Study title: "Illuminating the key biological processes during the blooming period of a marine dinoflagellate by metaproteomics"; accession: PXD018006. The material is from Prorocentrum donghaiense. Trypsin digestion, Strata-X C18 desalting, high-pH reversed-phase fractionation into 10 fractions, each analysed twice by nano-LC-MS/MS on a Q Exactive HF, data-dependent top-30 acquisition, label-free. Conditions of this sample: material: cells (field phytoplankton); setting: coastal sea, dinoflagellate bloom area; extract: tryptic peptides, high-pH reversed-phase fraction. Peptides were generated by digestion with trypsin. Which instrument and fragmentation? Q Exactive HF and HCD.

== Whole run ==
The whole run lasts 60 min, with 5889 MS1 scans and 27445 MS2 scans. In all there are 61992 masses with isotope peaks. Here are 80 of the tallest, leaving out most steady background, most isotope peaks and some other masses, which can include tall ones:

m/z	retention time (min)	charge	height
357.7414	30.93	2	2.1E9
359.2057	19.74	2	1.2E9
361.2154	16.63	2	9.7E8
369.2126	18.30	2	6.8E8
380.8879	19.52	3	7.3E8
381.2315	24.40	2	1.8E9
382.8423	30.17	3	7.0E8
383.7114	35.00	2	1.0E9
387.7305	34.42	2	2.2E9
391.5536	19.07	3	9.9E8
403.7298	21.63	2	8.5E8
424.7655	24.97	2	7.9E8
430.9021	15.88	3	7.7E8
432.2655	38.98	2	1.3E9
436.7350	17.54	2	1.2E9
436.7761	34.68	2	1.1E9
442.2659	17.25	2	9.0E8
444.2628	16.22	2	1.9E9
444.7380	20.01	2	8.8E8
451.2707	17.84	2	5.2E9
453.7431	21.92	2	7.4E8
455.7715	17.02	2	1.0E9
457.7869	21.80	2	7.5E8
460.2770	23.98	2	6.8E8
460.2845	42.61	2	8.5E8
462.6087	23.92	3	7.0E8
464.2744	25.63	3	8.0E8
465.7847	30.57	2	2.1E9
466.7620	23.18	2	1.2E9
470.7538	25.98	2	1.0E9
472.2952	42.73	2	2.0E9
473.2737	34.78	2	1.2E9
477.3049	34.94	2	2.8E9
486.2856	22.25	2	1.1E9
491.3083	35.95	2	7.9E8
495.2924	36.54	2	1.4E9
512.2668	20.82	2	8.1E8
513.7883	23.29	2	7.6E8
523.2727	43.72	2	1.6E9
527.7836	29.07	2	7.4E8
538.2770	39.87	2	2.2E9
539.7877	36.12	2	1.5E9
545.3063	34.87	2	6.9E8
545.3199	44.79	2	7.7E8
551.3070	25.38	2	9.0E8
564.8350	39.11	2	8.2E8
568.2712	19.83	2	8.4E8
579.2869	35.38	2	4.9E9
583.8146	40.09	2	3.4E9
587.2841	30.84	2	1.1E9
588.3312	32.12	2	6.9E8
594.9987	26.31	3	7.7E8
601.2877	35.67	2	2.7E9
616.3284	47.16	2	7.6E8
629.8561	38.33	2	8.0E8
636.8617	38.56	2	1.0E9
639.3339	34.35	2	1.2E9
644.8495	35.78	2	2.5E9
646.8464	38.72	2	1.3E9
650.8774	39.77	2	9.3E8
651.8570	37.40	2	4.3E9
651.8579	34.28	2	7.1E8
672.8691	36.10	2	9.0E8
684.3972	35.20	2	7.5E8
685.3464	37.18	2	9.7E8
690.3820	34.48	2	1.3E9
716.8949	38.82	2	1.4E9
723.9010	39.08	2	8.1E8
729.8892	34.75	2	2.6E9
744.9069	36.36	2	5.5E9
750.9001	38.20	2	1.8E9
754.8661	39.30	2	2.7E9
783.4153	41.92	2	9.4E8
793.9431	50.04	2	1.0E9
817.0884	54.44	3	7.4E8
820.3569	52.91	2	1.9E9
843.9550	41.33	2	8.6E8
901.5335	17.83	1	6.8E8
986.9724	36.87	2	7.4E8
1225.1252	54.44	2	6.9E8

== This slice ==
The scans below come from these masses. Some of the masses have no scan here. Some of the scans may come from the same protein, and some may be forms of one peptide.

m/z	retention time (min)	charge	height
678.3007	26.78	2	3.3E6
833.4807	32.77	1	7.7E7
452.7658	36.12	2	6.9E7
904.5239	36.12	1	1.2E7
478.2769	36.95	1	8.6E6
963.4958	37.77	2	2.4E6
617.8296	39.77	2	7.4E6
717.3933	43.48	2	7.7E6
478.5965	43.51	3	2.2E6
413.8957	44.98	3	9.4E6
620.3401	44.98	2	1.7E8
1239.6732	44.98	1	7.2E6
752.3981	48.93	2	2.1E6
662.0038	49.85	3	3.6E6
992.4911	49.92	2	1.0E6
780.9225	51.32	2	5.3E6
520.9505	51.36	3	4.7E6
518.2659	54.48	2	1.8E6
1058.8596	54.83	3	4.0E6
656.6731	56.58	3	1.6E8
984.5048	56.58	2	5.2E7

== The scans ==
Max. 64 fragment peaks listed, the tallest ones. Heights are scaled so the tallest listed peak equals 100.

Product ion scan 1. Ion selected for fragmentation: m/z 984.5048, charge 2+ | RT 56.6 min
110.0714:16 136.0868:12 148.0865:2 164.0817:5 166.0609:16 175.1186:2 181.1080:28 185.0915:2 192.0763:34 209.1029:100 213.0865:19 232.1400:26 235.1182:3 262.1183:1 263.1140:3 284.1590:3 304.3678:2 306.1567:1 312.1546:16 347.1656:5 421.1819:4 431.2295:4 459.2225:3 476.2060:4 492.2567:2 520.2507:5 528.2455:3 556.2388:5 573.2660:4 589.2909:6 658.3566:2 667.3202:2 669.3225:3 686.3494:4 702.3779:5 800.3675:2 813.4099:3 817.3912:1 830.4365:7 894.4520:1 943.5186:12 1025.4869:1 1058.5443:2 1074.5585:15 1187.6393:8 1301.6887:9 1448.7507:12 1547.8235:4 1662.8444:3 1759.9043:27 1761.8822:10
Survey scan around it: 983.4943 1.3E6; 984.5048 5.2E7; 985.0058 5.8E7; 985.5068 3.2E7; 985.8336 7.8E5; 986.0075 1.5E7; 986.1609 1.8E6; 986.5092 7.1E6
Candidate peptides: {"AHPDVFNLMLQILEDGR": 0.99}
Source protein: Uncharacterized protein (PCOR1329_LOCUS12092, A0ABN9QL59, Prorocentrum cordatum)
Peak assignments:
mz,ion
175.12,y1 +R
232.14,y2 +G
347.17,y3 +D
476.21,y4 +E
589.29,y5 +L
702.38,y6 +I
830.44,y7 +Q
943.52,y8 +L
1074.56,y9 +M
1187.64,y10 +L
1301.69,y11 +N
1448.75,y12 +F
1547.82,y13 +V
1662.84,y14 +D
1759.90,y15 +P
209.10,b2 +AH
306.16,b3 +P
421.18,b4 +D
520.25,b5 +V
667.32,b6 +F
894.45,b8 +NL
1025.49,b9 +M
813.41,y7-NH3
181.11,a2
492.26,a5
185.09,PD-CO internal
213.09,PD internal
235.12,HP internal
262.12,FN internal
312.15,PDV internal
459.22,PDVF internal
573.27,PDVFN internal
686.35,PDVFNL internal
110.07,Imm-H

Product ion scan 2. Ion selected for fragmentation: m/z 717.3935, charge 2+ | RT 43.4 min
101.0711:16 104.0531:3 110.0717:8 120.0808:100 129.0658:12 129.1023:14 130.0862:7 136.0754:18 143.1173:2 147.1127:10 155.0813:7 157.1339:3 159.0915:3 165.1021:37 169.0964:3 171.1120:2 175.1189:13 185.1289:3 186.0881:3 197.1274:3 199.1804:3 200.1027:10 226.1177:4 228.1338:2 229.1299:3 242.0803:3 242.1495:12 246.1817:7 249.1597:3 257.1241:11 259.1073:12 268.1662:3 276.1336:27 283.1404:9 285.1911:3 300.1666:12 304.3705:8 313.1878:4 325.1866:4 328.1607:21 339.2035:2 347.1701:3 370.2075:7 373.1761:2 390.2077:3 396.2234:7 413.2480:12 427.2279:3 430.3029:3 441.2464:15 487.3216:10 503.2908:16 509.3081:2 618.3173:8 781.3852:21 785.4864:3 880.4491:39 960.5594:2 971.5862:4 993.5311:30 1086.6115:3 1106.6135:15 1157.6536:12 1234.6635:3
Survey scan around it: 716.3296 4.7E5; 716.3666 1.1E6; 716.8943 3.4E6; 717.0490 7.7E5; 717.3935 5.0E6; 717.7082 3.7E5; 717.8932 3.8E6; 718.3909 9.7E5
Candidate peptides: {"GAAGALIVYDITNR": 0.99}
Source protein: Ras-related protein Rab-4 (PCOR1329_LOCUS3433, A0ABN9U3M4, Prorocentrum cordatum)
Peak assignments:
mz,ion
175.12,y1 +R
390.21,y3 +TN
503.29,y4 +I
618.32,y5 +D
781.39,y6 +Y
880.45,y7 +V
993.53,y8 +I
1106.61,y9 +L
1234.66,y11 +GA
129.07,b2 +GA
200.10,b3 +A
257.12,b4 +G
328.16,b5 +A
441.25,b6 +L
373.18,y3-NH3
101.07,a2
229.13,a4
300.17,a5
413.25,a6
242.15,GAL internal
313.19,AGAL internal
136.08,Imm-Y

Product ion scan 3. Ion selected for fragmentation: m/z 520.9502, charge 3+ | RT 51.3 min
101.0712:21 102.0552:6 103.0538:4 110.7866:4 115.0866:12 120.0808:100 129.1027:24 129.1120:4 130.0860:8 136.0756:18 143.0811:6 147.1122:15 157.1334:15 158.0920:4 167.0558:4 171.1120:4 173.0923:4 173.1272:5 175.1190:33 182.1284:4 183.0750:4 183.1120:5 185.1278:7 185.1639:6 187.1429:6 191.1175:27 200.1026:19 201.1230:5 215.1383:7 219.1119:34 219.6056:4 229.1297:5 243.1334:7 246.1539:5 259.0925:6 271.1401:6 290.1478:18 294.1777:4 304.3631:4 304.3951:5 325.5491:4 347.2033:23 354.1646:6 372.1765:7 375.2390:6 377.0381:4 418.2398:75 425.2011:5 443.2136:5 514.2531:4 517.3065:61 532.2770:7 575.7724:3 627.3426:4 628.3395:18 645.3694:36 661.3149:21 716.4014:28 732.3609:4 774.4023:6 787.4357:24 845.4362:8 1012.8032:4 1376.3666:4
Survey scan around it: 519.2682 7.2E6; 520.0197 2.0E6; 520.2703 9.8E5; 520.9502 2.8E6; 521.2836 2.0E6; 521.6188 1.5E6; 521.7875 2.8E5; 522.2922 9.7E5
Candidate peptides: {"FAAIEELAAQVATAR": 0.99}
Source protein: SAM domain-containing protein (PCOR1329_LOCUS1205, A0ABN9PAA5, Prorocentrum cordatum)
Peak assignments:
mz,ion
175.12,y1 +R
246.15,y2 +A
347.20,y3 +T
418.24,y4 +A
517.31,y5 +V
645.37,y6 +Q
716.40,y7 +A
787.44,y8 +A
219.11,b2 +FA
290.15,b3 +A
532.28,b5 +IE
661.31,b6 +E
774.40,b7 +L
845.44,b8 +A
158.09,y1-NH3
229.13,y2-NH3
628.34,y6-NH3
627.34,y12-H2O++
191.12,a2
115.09,AA-CO internal
143.08,AA internal
157.13,AI-CO internal
171.11,VA internal
173.09,AT internal
185.13,AI internal
200.10,AQ internal
215.14,IE-CO internal
243.13,IE internal
259.09,EE internal
271.14,AAQ internal
354.16,IEE-H2O internal
372.18,IEE internal
443.21,AIEE internal
101.07,Imm-Q
102.06,Imm-E
120.08,Imm-F
129.11,Imm-R

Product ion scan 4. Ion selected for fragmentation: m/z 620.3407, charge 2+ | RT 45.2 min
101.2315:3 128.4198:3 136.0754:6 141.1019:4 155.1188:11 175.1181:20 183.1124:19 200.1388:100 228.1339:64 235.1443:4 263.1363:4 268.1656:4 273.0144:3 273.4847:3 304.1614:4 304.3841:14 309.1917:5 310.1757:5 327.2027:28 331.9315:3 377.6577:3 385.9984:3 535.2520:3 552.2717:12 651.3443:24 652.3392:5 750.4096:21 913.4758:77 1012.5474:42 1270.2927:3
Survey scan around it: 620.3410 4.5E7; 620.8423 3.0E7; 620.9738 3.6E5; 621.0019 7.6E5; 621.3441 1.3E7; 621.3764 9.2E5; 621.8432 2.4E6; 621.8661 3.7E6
Candidate peptides: {"NLVYVVFTER": 0.99}
Source protein: Uncharacterized protein (PCOR1329_LOCUS18811, A0ABN9R9G7, Prorocentrum cordatum)
Peak assignments:
mz,ion
175.12,y1 +R
304.16,y2 +E
552.27,y4 +FT
651.34,y5 +V
750.41,y6 +V
913.48,y7 +Y
1012.55,y8 +V
228.13,b2 +NL
327.20,b3 +V
535.25,y4-NH3
309.19,b3-H2O
310.18,b3-NH3
200.14,a2
235.14,VY-CO internal
263.14,VY internal
136.08,Imm-Y

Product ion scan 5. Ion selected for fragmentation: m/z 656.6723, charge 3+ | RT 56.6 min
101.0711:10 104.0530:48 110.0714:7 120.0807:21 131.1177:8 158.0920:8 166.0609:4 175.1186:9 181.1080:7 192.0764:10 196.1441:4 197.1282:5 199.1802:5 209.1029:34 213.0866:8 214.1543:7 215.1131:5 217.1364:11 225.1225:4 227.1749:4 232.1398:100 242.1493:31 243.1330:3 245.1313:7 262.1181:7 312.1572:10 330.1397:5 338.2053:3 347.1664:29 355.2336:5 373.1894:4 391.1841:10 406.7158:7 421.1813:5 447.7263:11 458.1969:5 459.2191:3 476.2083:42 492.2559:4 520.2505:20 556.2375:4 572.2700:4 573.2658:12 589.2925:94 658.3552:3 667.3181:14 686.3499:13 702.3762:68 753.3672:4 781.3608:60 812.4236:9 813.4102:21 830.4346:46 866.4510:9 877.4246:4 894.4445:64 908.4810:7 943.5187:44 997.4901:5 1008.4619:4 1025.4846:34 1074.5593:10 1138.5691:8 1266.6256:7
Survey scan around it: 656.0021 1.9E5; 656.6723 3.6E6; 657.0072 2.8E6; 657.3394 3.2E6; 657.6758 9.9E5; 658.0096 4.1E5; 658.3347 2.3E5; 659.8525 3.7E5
Same neutral mass as scan 1, at another charge and at about the same time. The peaks in common include scan 1's y2, y3, y4, y5, y6, y7, y8 and y9.
Candidate peptides: {"AHPDVFNLMLQILEDGR": 0.99}
Source protein: Uncharacterized protein (PCOR1329_LOCUS12092, A0ABN9QL59, Prorocentrum cordatum)
Peak assignments:
mz,ion
175.12,y1 +R
232.14,y2 +G
347.17,y3 +D
476.21,y4 +E
589.29,y5 +L
702.38,y6 +I
830.43,y7 +Q
943.52,y8 +L
1074.56,y9 +M
209.10,b2 +AH
421.18,b4 +PD
520.25,b5 +V
667.32,b6 +F
781.36,b7 +N
391.18,b7++
894.44,b8 +L
447.73,b8++
1025.48,b9 +M
1138.57,b10 +L
1266.63,b11 +Q
158.09,y1-NH3
215.11,y2-NH3
330.14,y3-NH3
458.20,y4-H2O
572.27,y5-NH3
812.42,y7-H2O
813.41,y7-NH3
406.72,y7-H2O++
877.42,b8-NH3
1008.46,b9-NH3
181.11,a2
492.26,a5
753.37,a7
866.45,a8
997.49,a9
199.18,IL-CO internal
213.09,PD internal
214.15,LQ-CO internal
217.14,LM-CO internal
225.12,LE-H2O internal
227.17,IL internal
242.15,LQ internal
243.13,LE internal
245.13,LM internal
262.12,FN internal
312.16,PDV internal
355.23,LQI internal
373.19,MLQ internal
459.22,PDVF internal
573.27,PDVFN internal
686.35,PDVFNL internal
101.07,Imm-Q
104.05,Imm-M
110.07,Imm-H
120.08,Imm-F

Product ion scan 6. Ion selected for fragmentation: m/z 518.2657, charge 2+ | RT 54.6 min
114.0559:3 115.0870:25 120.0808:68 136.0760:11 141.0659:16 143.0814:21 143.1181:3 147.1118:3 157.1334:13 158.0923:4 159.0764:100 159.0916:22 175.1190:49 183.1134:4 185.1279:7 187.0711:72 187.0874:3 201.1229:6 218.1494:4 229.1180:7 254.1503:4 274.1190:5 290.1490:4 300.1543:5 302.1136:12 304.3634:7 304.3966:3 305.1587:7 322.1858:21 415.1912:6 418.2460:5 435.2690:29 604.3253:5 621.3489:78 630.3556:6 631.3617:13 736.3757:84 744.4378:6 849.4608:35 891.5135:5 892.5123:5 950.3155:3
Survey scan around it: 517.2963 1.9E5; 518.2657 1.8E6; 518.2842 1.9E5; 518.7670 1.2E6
Candidate peptides: none found

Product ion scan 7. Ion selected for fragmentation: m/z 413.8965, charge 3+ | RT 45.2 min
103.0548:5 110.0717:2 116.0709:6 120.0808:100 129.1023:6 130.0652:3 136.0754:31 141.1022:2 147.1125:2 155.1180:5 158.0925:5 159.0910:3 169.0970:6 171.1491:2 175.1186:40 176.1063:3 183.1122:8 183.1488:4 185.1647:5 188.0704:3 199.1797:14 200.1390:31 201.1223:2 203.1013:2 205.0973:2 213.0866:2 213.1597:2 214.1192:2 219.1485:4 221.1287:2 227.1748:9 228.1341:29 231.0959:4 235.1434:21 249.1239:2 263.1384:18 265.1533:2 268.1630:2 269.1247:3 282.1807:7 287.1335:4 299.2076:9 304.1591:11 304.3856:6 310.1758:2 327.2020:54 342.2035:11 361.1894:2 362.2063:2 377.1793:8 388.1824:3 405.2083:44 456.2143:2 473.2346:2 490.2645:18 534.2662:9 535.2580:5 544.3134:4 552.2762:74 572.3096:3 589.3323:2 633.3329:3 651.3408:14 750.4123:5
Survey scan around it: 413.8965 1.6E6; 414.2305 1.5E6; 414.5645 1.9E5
The same neutral mass as scan 4, at another charge and at about the same time. Recurring here: scan 4's b2, b3, y1, y2, y4, y5 and y6.
Candidate peptides: {"NLVYVVFTER": 0.99}
Source protein: Uncharacterized protein (PCOR1329_LOCUS18811, A0ABN9R9G7, Prorocentrum cordatum)
Peak assignments:
mz,ion
175.12,y1 +R
304.16,y2 +E
405.21,y3 +T
552.28,y4 +F
651.34,y5 +V
750.41,y6 +V
228.13,b2 +NL
327.20,b3 +V
490.26,b4 +Y
589.33,b5 +V
158.09,y1-NH3
287.13,y2-NH3
388.18,y3-NH3
534.27,y4-H2O
633.33,y5-H2O
310.18,b3-NH3
473.23,b4-NH3
572.31,b5-NH3
200.14,a2
299.21,a3
185.16,LV-CO internal
203.10,TE-CO internal
213.09,TE-H2O internal
213.16,LV internal
221.13,FT-CO internal
231.10,TE internal
235.14,VY-CO internal
249.12,FT internal
263.14,VY internal
362.21,VYV internal
120.08,Imm-F
136.08,Imm-Y

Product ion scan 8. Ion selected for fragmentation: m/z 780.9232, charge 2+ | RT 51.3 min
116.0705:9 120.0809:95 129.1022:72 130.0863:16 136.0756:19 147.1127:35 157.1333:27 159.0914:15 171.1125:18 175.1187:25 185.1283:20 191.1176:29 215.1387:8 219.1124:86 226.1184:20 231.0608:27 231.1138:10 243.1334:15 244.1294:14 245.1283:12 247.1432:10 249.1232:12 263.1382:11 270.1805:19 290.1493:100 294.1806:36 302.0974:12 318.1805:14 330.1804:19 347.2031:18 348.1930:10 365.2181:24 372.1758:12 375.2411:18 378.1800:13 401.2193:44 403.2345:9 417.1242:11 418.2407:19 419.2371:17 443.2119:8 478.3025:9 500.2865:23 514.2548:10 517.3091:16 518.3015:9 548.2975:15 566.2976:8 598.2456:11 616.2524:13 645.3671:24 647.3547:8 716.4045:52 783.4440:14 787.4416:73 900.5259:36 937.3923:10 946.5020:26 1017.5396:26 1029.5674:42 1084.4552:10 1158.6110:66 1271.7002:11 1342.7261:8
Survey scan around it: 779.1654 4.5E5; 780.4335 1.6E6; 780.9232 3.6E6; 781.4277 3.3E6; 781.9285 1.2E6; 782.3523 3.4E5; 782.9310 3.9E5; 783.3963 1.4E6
The same neutral mass as scan 3, at another charge and at about the same time. The peaks in common include scan 3's b3, y1, y3, y4, y5, y6, y7 and y8.
Candidate peptides: {"FAAIEELAAQVATAR": 0.99}
Source protein: SAM domain-containing protein (PCOR1329_LOCUS1205, A0ABN9PAA5, Prorocentrum cordatum)
Peak assignments:
mz,ion
175.12,y1 +R
347.20,y3 +TA
418.24,y4 +A
517.31,y5 +V
645.37,y6 +Q
716.40,y7 +A
787.44,y8 +A
900.53,y9 +L
1029.57,y10 +E
1158.61,y11 +E
1271.70,y12 +I
1342.73,y13 +A
219.11,b2 +FA
290.15,b3 +A
403.23,b4 +I
330.18,y3-NH3
500.29,y5-NH3
191.12,a2
375.24,a4
157.13,AI-CO internal
171.11,VA internal
185.13,AI internal
215.14,IE-CO internal
226.12,ATA-H2O internal
243.13,IE internal
244.13,ATA internal
372.18,IEE internal
443.21,AIEE internal
120.08,Imm-F

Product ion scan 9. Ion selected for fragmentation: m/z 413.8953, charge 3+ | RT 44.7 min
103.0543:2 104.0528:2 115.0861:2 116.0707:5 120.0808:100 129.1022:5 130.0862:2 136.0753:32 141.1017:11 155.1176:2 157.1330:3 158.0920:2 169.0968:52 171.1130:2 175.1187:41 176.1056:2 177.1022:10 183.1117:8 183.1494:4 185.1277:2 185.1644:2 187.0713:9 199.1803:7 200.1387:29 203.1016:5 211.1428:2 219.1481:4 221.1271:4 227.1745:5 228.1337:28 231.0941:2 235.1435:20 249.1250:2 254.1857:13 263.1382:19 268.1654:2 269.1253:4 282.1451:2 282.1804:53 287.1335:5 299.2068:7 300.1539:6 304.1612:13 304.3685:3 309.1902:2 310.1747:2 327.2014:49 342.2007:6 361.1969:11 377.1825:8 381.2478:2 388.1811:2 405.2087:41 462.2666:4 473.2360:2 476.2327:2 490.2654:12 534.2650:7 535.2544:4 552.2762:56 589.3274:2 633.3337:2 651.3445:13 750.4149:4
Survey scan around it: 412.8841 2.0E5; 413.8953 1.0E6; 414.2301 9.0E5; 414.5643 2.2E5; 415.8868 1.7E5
Same neutral mass as scan 4, in a different charge state. Recurring here: that scan's b2, b3, y1, y2, y4, y5 and y6.
Candidate peptides: {"NLVYVVFTER": 0.99}
Source protein: Uncharacterized protein (PCOR1329_LOCUS18811, A0ABN9R9G7, Prorocentrum cordatum)
Peak assignments:
mz,ion
175.12,y1 +R
304.16,y2 +E
405.21,y3 +T
552.28,y4 +F
651.34,y5 +V
750.41,y6 +V
228.13,b2 +NL
327.20,b3 +V
490.27,b4 +Y
589.33,b5 +V
158.09,y1-NH3
287.13,y2-NH3
388.18,y3-NH3
534.27,y4-H2O
535.25,y4-NH3
633.33,y5-H2O
309.19,b3-H2O
310.17,b3-NH3
473.24,b4-NH3
200.14,a2
299.21,a3
462.27,a4
221.13,FT-CO internal
235.14,VY-CO internal
249.13,FT internal
263.14,VY internal
120.08,Imm-F
136.08,Imm-Y

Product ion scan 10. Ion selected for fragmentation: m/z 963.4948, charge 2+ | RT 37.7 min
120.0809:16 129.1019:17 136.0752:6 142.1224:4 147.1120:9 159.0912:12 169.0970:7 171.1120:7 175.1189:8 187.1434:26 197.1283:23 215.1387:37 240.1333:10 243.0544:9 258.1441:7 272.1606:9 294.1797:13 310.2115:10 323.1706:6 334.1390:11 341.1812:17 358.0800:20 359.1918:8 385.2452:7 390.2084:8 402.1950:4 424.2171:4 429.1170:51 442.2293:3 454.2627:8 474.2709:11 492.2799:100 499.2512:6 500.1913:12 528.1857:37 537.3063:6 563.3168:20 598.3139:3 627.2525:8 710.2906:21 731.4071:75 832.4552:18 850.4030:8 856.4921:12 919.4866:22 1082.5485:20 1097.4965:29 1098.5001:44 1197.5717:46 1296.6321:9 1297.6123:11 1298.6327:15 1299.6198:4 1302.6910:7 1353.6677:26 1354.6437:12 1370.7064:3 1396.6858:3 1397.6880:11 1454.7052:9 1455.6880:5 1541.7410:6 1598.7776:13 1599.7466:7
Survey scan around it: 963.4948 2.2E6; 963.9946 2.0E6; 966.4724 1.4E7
Candidate peptides: unidentified

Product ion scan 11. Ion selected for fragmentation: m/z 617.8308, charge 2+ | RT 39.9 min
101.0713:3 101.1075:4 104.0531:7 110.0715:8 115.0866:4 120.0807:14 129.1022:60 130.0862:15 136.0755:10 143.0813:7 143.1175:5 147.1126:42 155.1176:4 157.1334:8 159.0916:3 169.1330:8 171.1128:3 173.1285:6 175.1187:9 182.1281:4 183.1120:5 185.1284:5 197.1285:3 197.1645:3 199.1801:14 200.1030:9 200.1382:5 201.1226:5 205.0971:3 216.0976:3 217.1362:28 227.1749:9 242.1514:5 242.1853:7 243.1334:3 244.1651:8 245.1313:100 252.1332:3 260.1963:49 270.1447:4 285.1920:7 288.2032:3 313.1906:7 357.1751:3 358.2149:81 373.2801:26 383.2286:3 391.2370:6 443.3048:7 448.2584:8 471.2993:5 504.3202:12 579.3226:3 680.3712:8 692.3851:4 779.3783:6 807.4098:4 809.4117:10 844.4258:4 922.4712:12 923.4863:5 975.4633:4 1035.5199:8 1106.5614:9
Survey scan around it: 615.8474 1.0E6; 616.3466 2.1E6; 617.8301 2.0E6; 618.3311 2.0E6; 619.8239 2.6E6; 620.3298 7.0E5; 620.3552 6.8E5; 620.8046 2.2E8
Candidate peptides: {"KAIDDMIGMLK": 0.75}
Peak assignments:
mz,ion
147.11,y1 +K
260.20,y2 +L
391.24,y3 +M
448.26,y4 +G
692.39,y6 +MI
807.41,y7 +D
1035.52,y9 +ID
1106.56,y10 +A
200.14,b2 +KA
844.43,b8
975.46,b9 +M
129.10,y1-H2O
130.09,y1-NH3
242.19,y2-H2O
182.13,b2-H2O
183.11,b2-NH3
101.11,a1
104.05,Imm-M

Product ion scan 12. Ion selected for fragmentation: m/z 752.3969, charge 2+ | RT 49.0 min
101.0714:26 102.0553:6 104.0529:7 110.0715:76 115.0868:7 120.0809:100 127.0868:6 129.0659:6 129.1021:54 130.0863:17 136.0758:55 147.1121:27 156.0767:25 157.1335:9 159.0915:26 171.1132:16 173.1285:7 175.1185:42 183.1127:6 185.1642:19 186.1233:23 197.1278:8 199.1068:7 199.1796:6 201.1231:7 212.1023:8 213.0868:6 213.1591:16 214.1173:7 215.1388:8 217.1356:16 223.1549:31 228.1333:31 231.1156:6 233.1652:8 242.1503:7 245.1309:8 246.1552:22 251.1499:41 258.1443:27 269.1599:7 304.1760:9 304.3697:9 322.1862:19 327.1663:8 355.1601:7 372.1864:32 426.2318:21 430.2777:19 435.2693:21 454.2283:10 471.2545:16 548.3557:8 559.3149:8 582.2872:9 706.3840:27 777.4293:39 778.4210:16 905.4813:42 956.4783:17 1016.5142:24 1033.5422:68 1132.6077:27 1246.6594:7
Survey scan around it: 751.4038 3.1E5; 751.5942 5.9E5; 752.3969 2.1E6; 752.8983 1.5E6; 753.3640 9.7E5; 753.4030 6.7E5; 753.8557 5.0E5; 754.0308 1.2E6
Candidate peptides: {"SGLNVQQAFEAIAR": 0.99}
Source protein: Uncharacterized protein (PCOR1329_LOCUS7886, A0ABN9Q1D2, Prorocentrum cordatum)
Peak assignments:
mz,ion
175.12,y1 +R
246.16,y2 +A
430.28,y4 +AI
559.31,y5 +E
706.38,y6 +F
777.43,y7 +A
905.48,y8 +Q
1033.54,y9 +Q
1132.61,y10 +V
1246.66,y11 +N
258.14,b3 +SGL
372.19,b4 +N
471.25,b5 +V
1016.51,y9-NH3
355.16,b4-NH3
454.23,b5-NH3
582.29,b6-NH3
171.11,GL internal
186.12,NV-CO internal
214.12,NV internal
228.13,LN internal
101.07,Imm-Q
102.06,Imm-E
120.08,Imm-F

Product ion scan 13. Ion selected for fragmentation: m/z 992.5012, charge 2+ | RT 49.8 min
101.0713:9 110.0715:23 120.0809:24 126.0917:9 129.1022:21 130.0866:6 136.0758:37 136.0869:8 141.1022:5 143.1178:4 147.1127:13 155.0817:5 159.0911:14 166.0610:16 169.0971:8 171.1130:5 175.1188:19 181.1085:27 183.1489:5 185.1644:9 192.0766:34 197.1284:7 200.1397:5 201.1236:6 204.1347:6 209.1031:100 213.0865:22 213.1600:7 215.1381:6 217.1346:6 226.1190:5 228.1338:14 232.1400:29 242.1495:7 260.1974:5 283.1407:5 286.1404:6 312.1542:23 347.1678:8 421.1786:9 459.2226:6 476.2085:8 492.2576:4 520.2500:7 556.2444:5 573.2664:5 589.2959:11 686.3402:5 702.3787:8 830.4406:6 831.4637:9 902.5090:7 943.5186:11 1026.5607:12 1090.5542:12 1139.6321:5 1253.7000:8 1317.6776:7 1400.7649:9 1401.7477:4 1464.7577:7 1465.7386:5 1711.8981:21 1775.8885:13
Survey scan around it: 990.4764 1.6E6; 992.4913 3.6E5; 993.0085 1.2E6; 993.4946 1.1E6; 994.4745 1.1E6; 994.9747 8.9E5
Relative to scan 5, this peptide measures about 15.99 Da heavier. Shared peaks include scan 5's y1, y2, y3, y4, y5, y6, y7 and y8. Shifted by that mass: scan 5's y9 to 1090.55.
Candidate peptides: {"AHPDVFNLM[+15.9949]LQILEDGR": 0.99}
Source protein: Uncharacterized protein (PCOR1329_LOCUS12092, A0ABN9QL59, Prorocentrum cordatum)
Peak assignments:
mz,ion
175.12,y1 +R
232.14,y2 +G
347.17,y3 +D
476.21,y4 +E
589.30,y5 +L
702.38,y6 +I
830.44,y7 +Q
943.52,y8 +L
1090.55,y9 +M[+15.9949]
1317.68,y11 +NL
1464.76,y12 +F
1775.89,y15 +PDV
209.10,b2 +AH
421.18,b4 +PD
520.25,b5 +V
1026.56,y9-CH4SO
1711.90,y15-CH4SO
181.11,a2
492.26,a5
200.14,NL-CO internal
213.09,PD internal
228.13,NL internal
242.15,LQ internal
312.15,PDV internal
459.22,PDVF internal
573.27,PDVFN internal
101.07,Imm-Q
110.07,Imm-H
120.08,Imm-F

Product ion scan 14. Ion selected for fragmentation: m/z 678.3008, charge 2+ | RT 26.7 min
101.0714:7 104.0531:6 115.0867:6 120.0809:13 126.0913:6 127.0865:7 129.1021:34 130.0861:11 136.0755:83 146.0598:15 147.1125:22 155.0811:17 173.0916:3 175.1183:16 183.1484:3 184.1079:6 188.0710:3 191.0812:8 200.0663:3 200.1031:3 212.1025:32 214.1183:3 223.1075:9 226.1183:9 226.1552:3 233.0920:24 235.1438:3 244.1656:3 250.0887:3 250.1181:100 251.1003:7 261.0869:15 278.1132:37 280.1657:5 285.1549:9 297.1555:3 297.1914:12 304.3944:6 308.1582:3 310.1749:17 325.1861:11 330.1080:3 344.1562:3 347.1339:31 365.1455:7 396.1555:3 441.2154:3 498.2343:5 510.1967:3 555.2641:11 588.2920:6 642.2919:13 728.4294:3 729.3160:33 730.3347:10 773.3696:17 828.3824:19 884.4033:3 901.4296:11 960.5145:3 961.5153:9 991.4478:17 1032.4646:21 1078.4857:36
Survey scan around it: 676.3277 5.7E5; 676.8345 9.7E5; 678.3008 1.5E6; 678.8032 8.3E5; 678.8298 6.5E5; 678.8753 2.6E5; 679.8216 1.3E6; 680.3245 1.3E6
Candidate peptides: {"NYSYVSSGGMYK": 0.99}
Source protein: NAD(P)-binding domain-containing protein (PCOR1329_LOCUS36909, A0ABN9T9J2, Prorocentrum cordatum)
Peak assignments:
mz,ion
147.11,y1 +K
310.17,y2 +Y
441.22,y3 +M
498.23,y4 +G
555.26,y5 +G
642.29,y6 +S
729.32,y7 +S
828.38,y8 +V
991.45,y9 +Y
1078.49,y10 +S
278.11,b2 +NY
365.15,b3 +S
129.10,y1-H2O
130.09,y1-NH3
261.09,b2-NH3
347.13,b3-H2O
510.20,b4-H2O
250.12,a2
223.11,YS-CO internal
233.09,YS-H2O internal
251.10,YS internal
104.05,Imm-M
136.08,Imm-Y

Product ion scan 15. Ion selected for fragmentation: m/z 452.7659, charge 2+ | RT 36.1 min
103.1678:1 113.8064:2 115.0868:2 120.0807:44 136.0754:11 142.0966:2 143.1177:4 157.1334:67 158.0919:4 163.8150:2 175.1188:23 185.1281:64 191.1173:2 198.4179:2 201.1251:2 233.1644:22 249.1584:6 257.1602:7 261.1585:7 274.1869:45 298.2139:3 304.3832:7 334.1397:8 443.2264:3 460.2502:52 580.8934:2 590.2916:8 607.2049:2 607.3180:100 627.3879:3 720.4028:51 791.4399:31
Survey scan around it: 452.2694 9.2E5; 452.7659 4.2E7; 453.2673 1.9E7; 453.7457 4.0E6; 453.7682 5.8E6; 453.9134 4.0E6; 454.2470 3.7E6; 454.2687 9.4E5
Candidate peptides: {"LAIFGEVR": 0.99}
Source protein: K Homology domain-containing protein (PCOR1329_LOCUS19138, A0ABN9RCR6, Prorocentrum cordatum)
Peak assignments:
mz,ion
175.12,y1 +R
274.19,y2 +V
460.25,y4 +GE
607.32,y5 +F
720.40,y6 +I
791.44,y7 +A
185.13,b2 +LA
298.21,b3 +I
158.09,y1-NH3
257.16,y2-NH3
443.23,y4-NH3
590.29,y5-NH3
157.13,a2
233.16,IF-CO internal
261.16,IF internal
334.14,FGE internal
120.08,Imm-F

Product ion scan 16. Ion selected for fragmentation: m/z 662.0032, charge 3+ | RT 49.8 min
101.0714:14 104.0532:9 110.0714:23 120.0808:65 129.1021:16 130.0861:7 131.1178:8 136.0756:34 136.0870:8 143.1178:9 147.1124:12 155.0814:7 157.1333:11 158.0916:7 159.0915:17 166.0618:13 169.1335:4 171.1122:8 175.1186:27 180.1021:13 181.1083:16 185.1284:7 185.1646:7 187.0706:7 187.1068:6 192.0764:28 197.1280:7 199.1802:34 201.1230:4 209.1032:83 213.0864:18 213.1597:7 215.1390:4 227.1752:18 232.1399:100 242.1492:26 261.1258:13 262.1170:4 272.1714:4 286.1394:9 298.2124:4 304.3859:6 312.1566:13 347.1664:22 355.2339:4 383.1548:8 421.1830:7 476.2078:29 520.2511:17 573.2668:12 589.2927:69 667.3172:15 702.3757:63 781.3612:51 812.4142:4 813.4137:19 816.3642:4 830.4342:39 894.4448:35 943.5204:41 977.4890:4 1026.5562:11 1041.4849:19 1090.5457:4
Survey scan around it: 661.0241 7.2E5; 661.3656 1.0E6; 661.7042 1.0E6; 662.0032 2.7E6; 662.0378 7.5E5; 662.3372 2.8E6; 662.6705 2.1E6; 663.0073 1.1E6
Same neutral mass as scan 13, in a different charge state and at about the same time. The peaks in common include scan 13's y2, y3, y4, y5, y6, y7, y8 and y9.
Candidate peptides: {"AHPDVFNLM[+15.9949]LQILEDGR": 0.99}
Source protein: Uncharacterized protein (PCOR1329_LOCUS12092, A0ABN9QL59, Prorocentrum cordatum)
Peak assignments:
mz,ion
175.12,y1 +R
232.14,y2 +G
347.17,y3 +D
476.21,y4 +E
589.29,y5 +L
702.38,y6 +I
830.43,y7 +Q
943.52,y8 +L
1090.55,y9 +M[+15.9949]
209.10,b2 +AH
421.18,b4 +PD
520.25,b5 +V
667.32,b6 +F
781.36,b7 +N
894.44,b8 +L
1041.48,b9 +M[+15.9949]
158.09,y1-NH3
813.41,y7-NH3
1026.56,y9-CH4SO
181.11,a2
199.18,IL-CO internal
213.09,PD internal
227.18,IL internal
242.15,LQ internal
261.13,LM[+15.9949] internal
262.12,FN internal
312.16,PDV internal
355.23,LQI internal
573.27,PDVFN internal
101.07,Imm-Q
104.05,Imm-M
110.07,Imm-H
120.08,Imm-F

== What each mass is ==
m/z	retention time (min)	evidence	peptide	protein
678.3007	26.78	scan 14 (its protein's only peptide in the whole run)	NYSYVSSGGMYK	NAD(P)-binding domain-containing protein (A0ABN9T9J2) (rests on one peptide)
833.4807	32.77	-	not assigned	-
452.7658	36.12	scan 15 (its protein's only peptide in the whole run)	LAIFGEVR	K Homology domain-containing protein (A0ABN9RCR6) (rests on one peptide)
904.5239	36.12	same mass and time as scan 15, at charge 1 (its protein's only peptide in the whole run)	LAIFGEVR	K Homology domain-containing protein (A0ABN9RCR6) (rests on one peptide)
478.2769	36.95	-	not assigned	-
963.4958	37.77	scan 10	not assigned	-
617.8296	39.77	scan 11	KAIDDMIGMLK (uncertain)	-
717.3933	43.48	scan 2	GAAGALIVYDITNR	Ras-related protein Rab-4 (A0ABN9U3M4)
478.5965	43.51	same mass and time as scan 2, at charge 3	GAAGALIVYDITNR	Ras-related protein Rab-4 (A0ABN9U3M4)
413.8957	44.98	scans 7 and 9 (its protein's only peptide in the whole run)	NLVYVVFTER	Uncharacterized protein (A0ABN9R9G7) (rests on one peptide)
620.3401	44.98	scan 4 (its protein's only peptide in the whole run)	NLVYVVFTER	Uncharacterized protein (A0ABN9R9G7) (rests on one peptide)
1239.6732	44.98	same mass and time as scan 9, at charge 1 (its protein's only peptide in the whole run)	NLVYVVFTER	Uncharacterized protein (A0ABN9R9G7) (rests on one peptide)
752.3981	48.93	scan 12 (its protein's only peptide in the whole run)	SGLNVQQAFEAIAR	Uncharacterized protein (A0ABN9Q1D2) (rests on one peptide)
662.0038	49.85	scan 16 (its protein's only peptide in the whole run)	AHPDVFNLM[+15.9949]LQILEDGR	Uncharacterized protein (A0ABN9QL59) (rests on one peptide)
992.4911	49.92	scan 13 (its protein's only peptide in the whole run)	AHPDVFNLM[+15.9949]LQILEDGR	Uncharacterized protein (A0ABN9QL59) (rests on one peptide)
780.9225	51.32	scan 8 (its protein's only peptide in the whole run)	FAAIEELAAQVATAR	SAM domain-containing protein (A0ABN9PAA5) (rests on one peptide)
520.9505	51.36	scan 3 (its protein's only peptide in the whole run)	FAAIEELAAQVATAR	SAM domain-containing protein (A0ABN9PAA5) (rests on one peptide)
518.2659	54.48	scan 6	not assigned	-
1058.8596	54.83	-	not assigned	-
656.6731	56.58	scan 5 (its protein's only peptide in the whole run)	AHPDVFNLMLQILEDGR	Uncharacterized protein (A0ABN9QL59) (rests on one peptide)
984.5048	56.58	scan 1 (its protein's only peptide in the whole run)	AHPDVFNLMLQILEDGR	Uncharacterized protein (A0ABN9QL59) (rests on one peptide)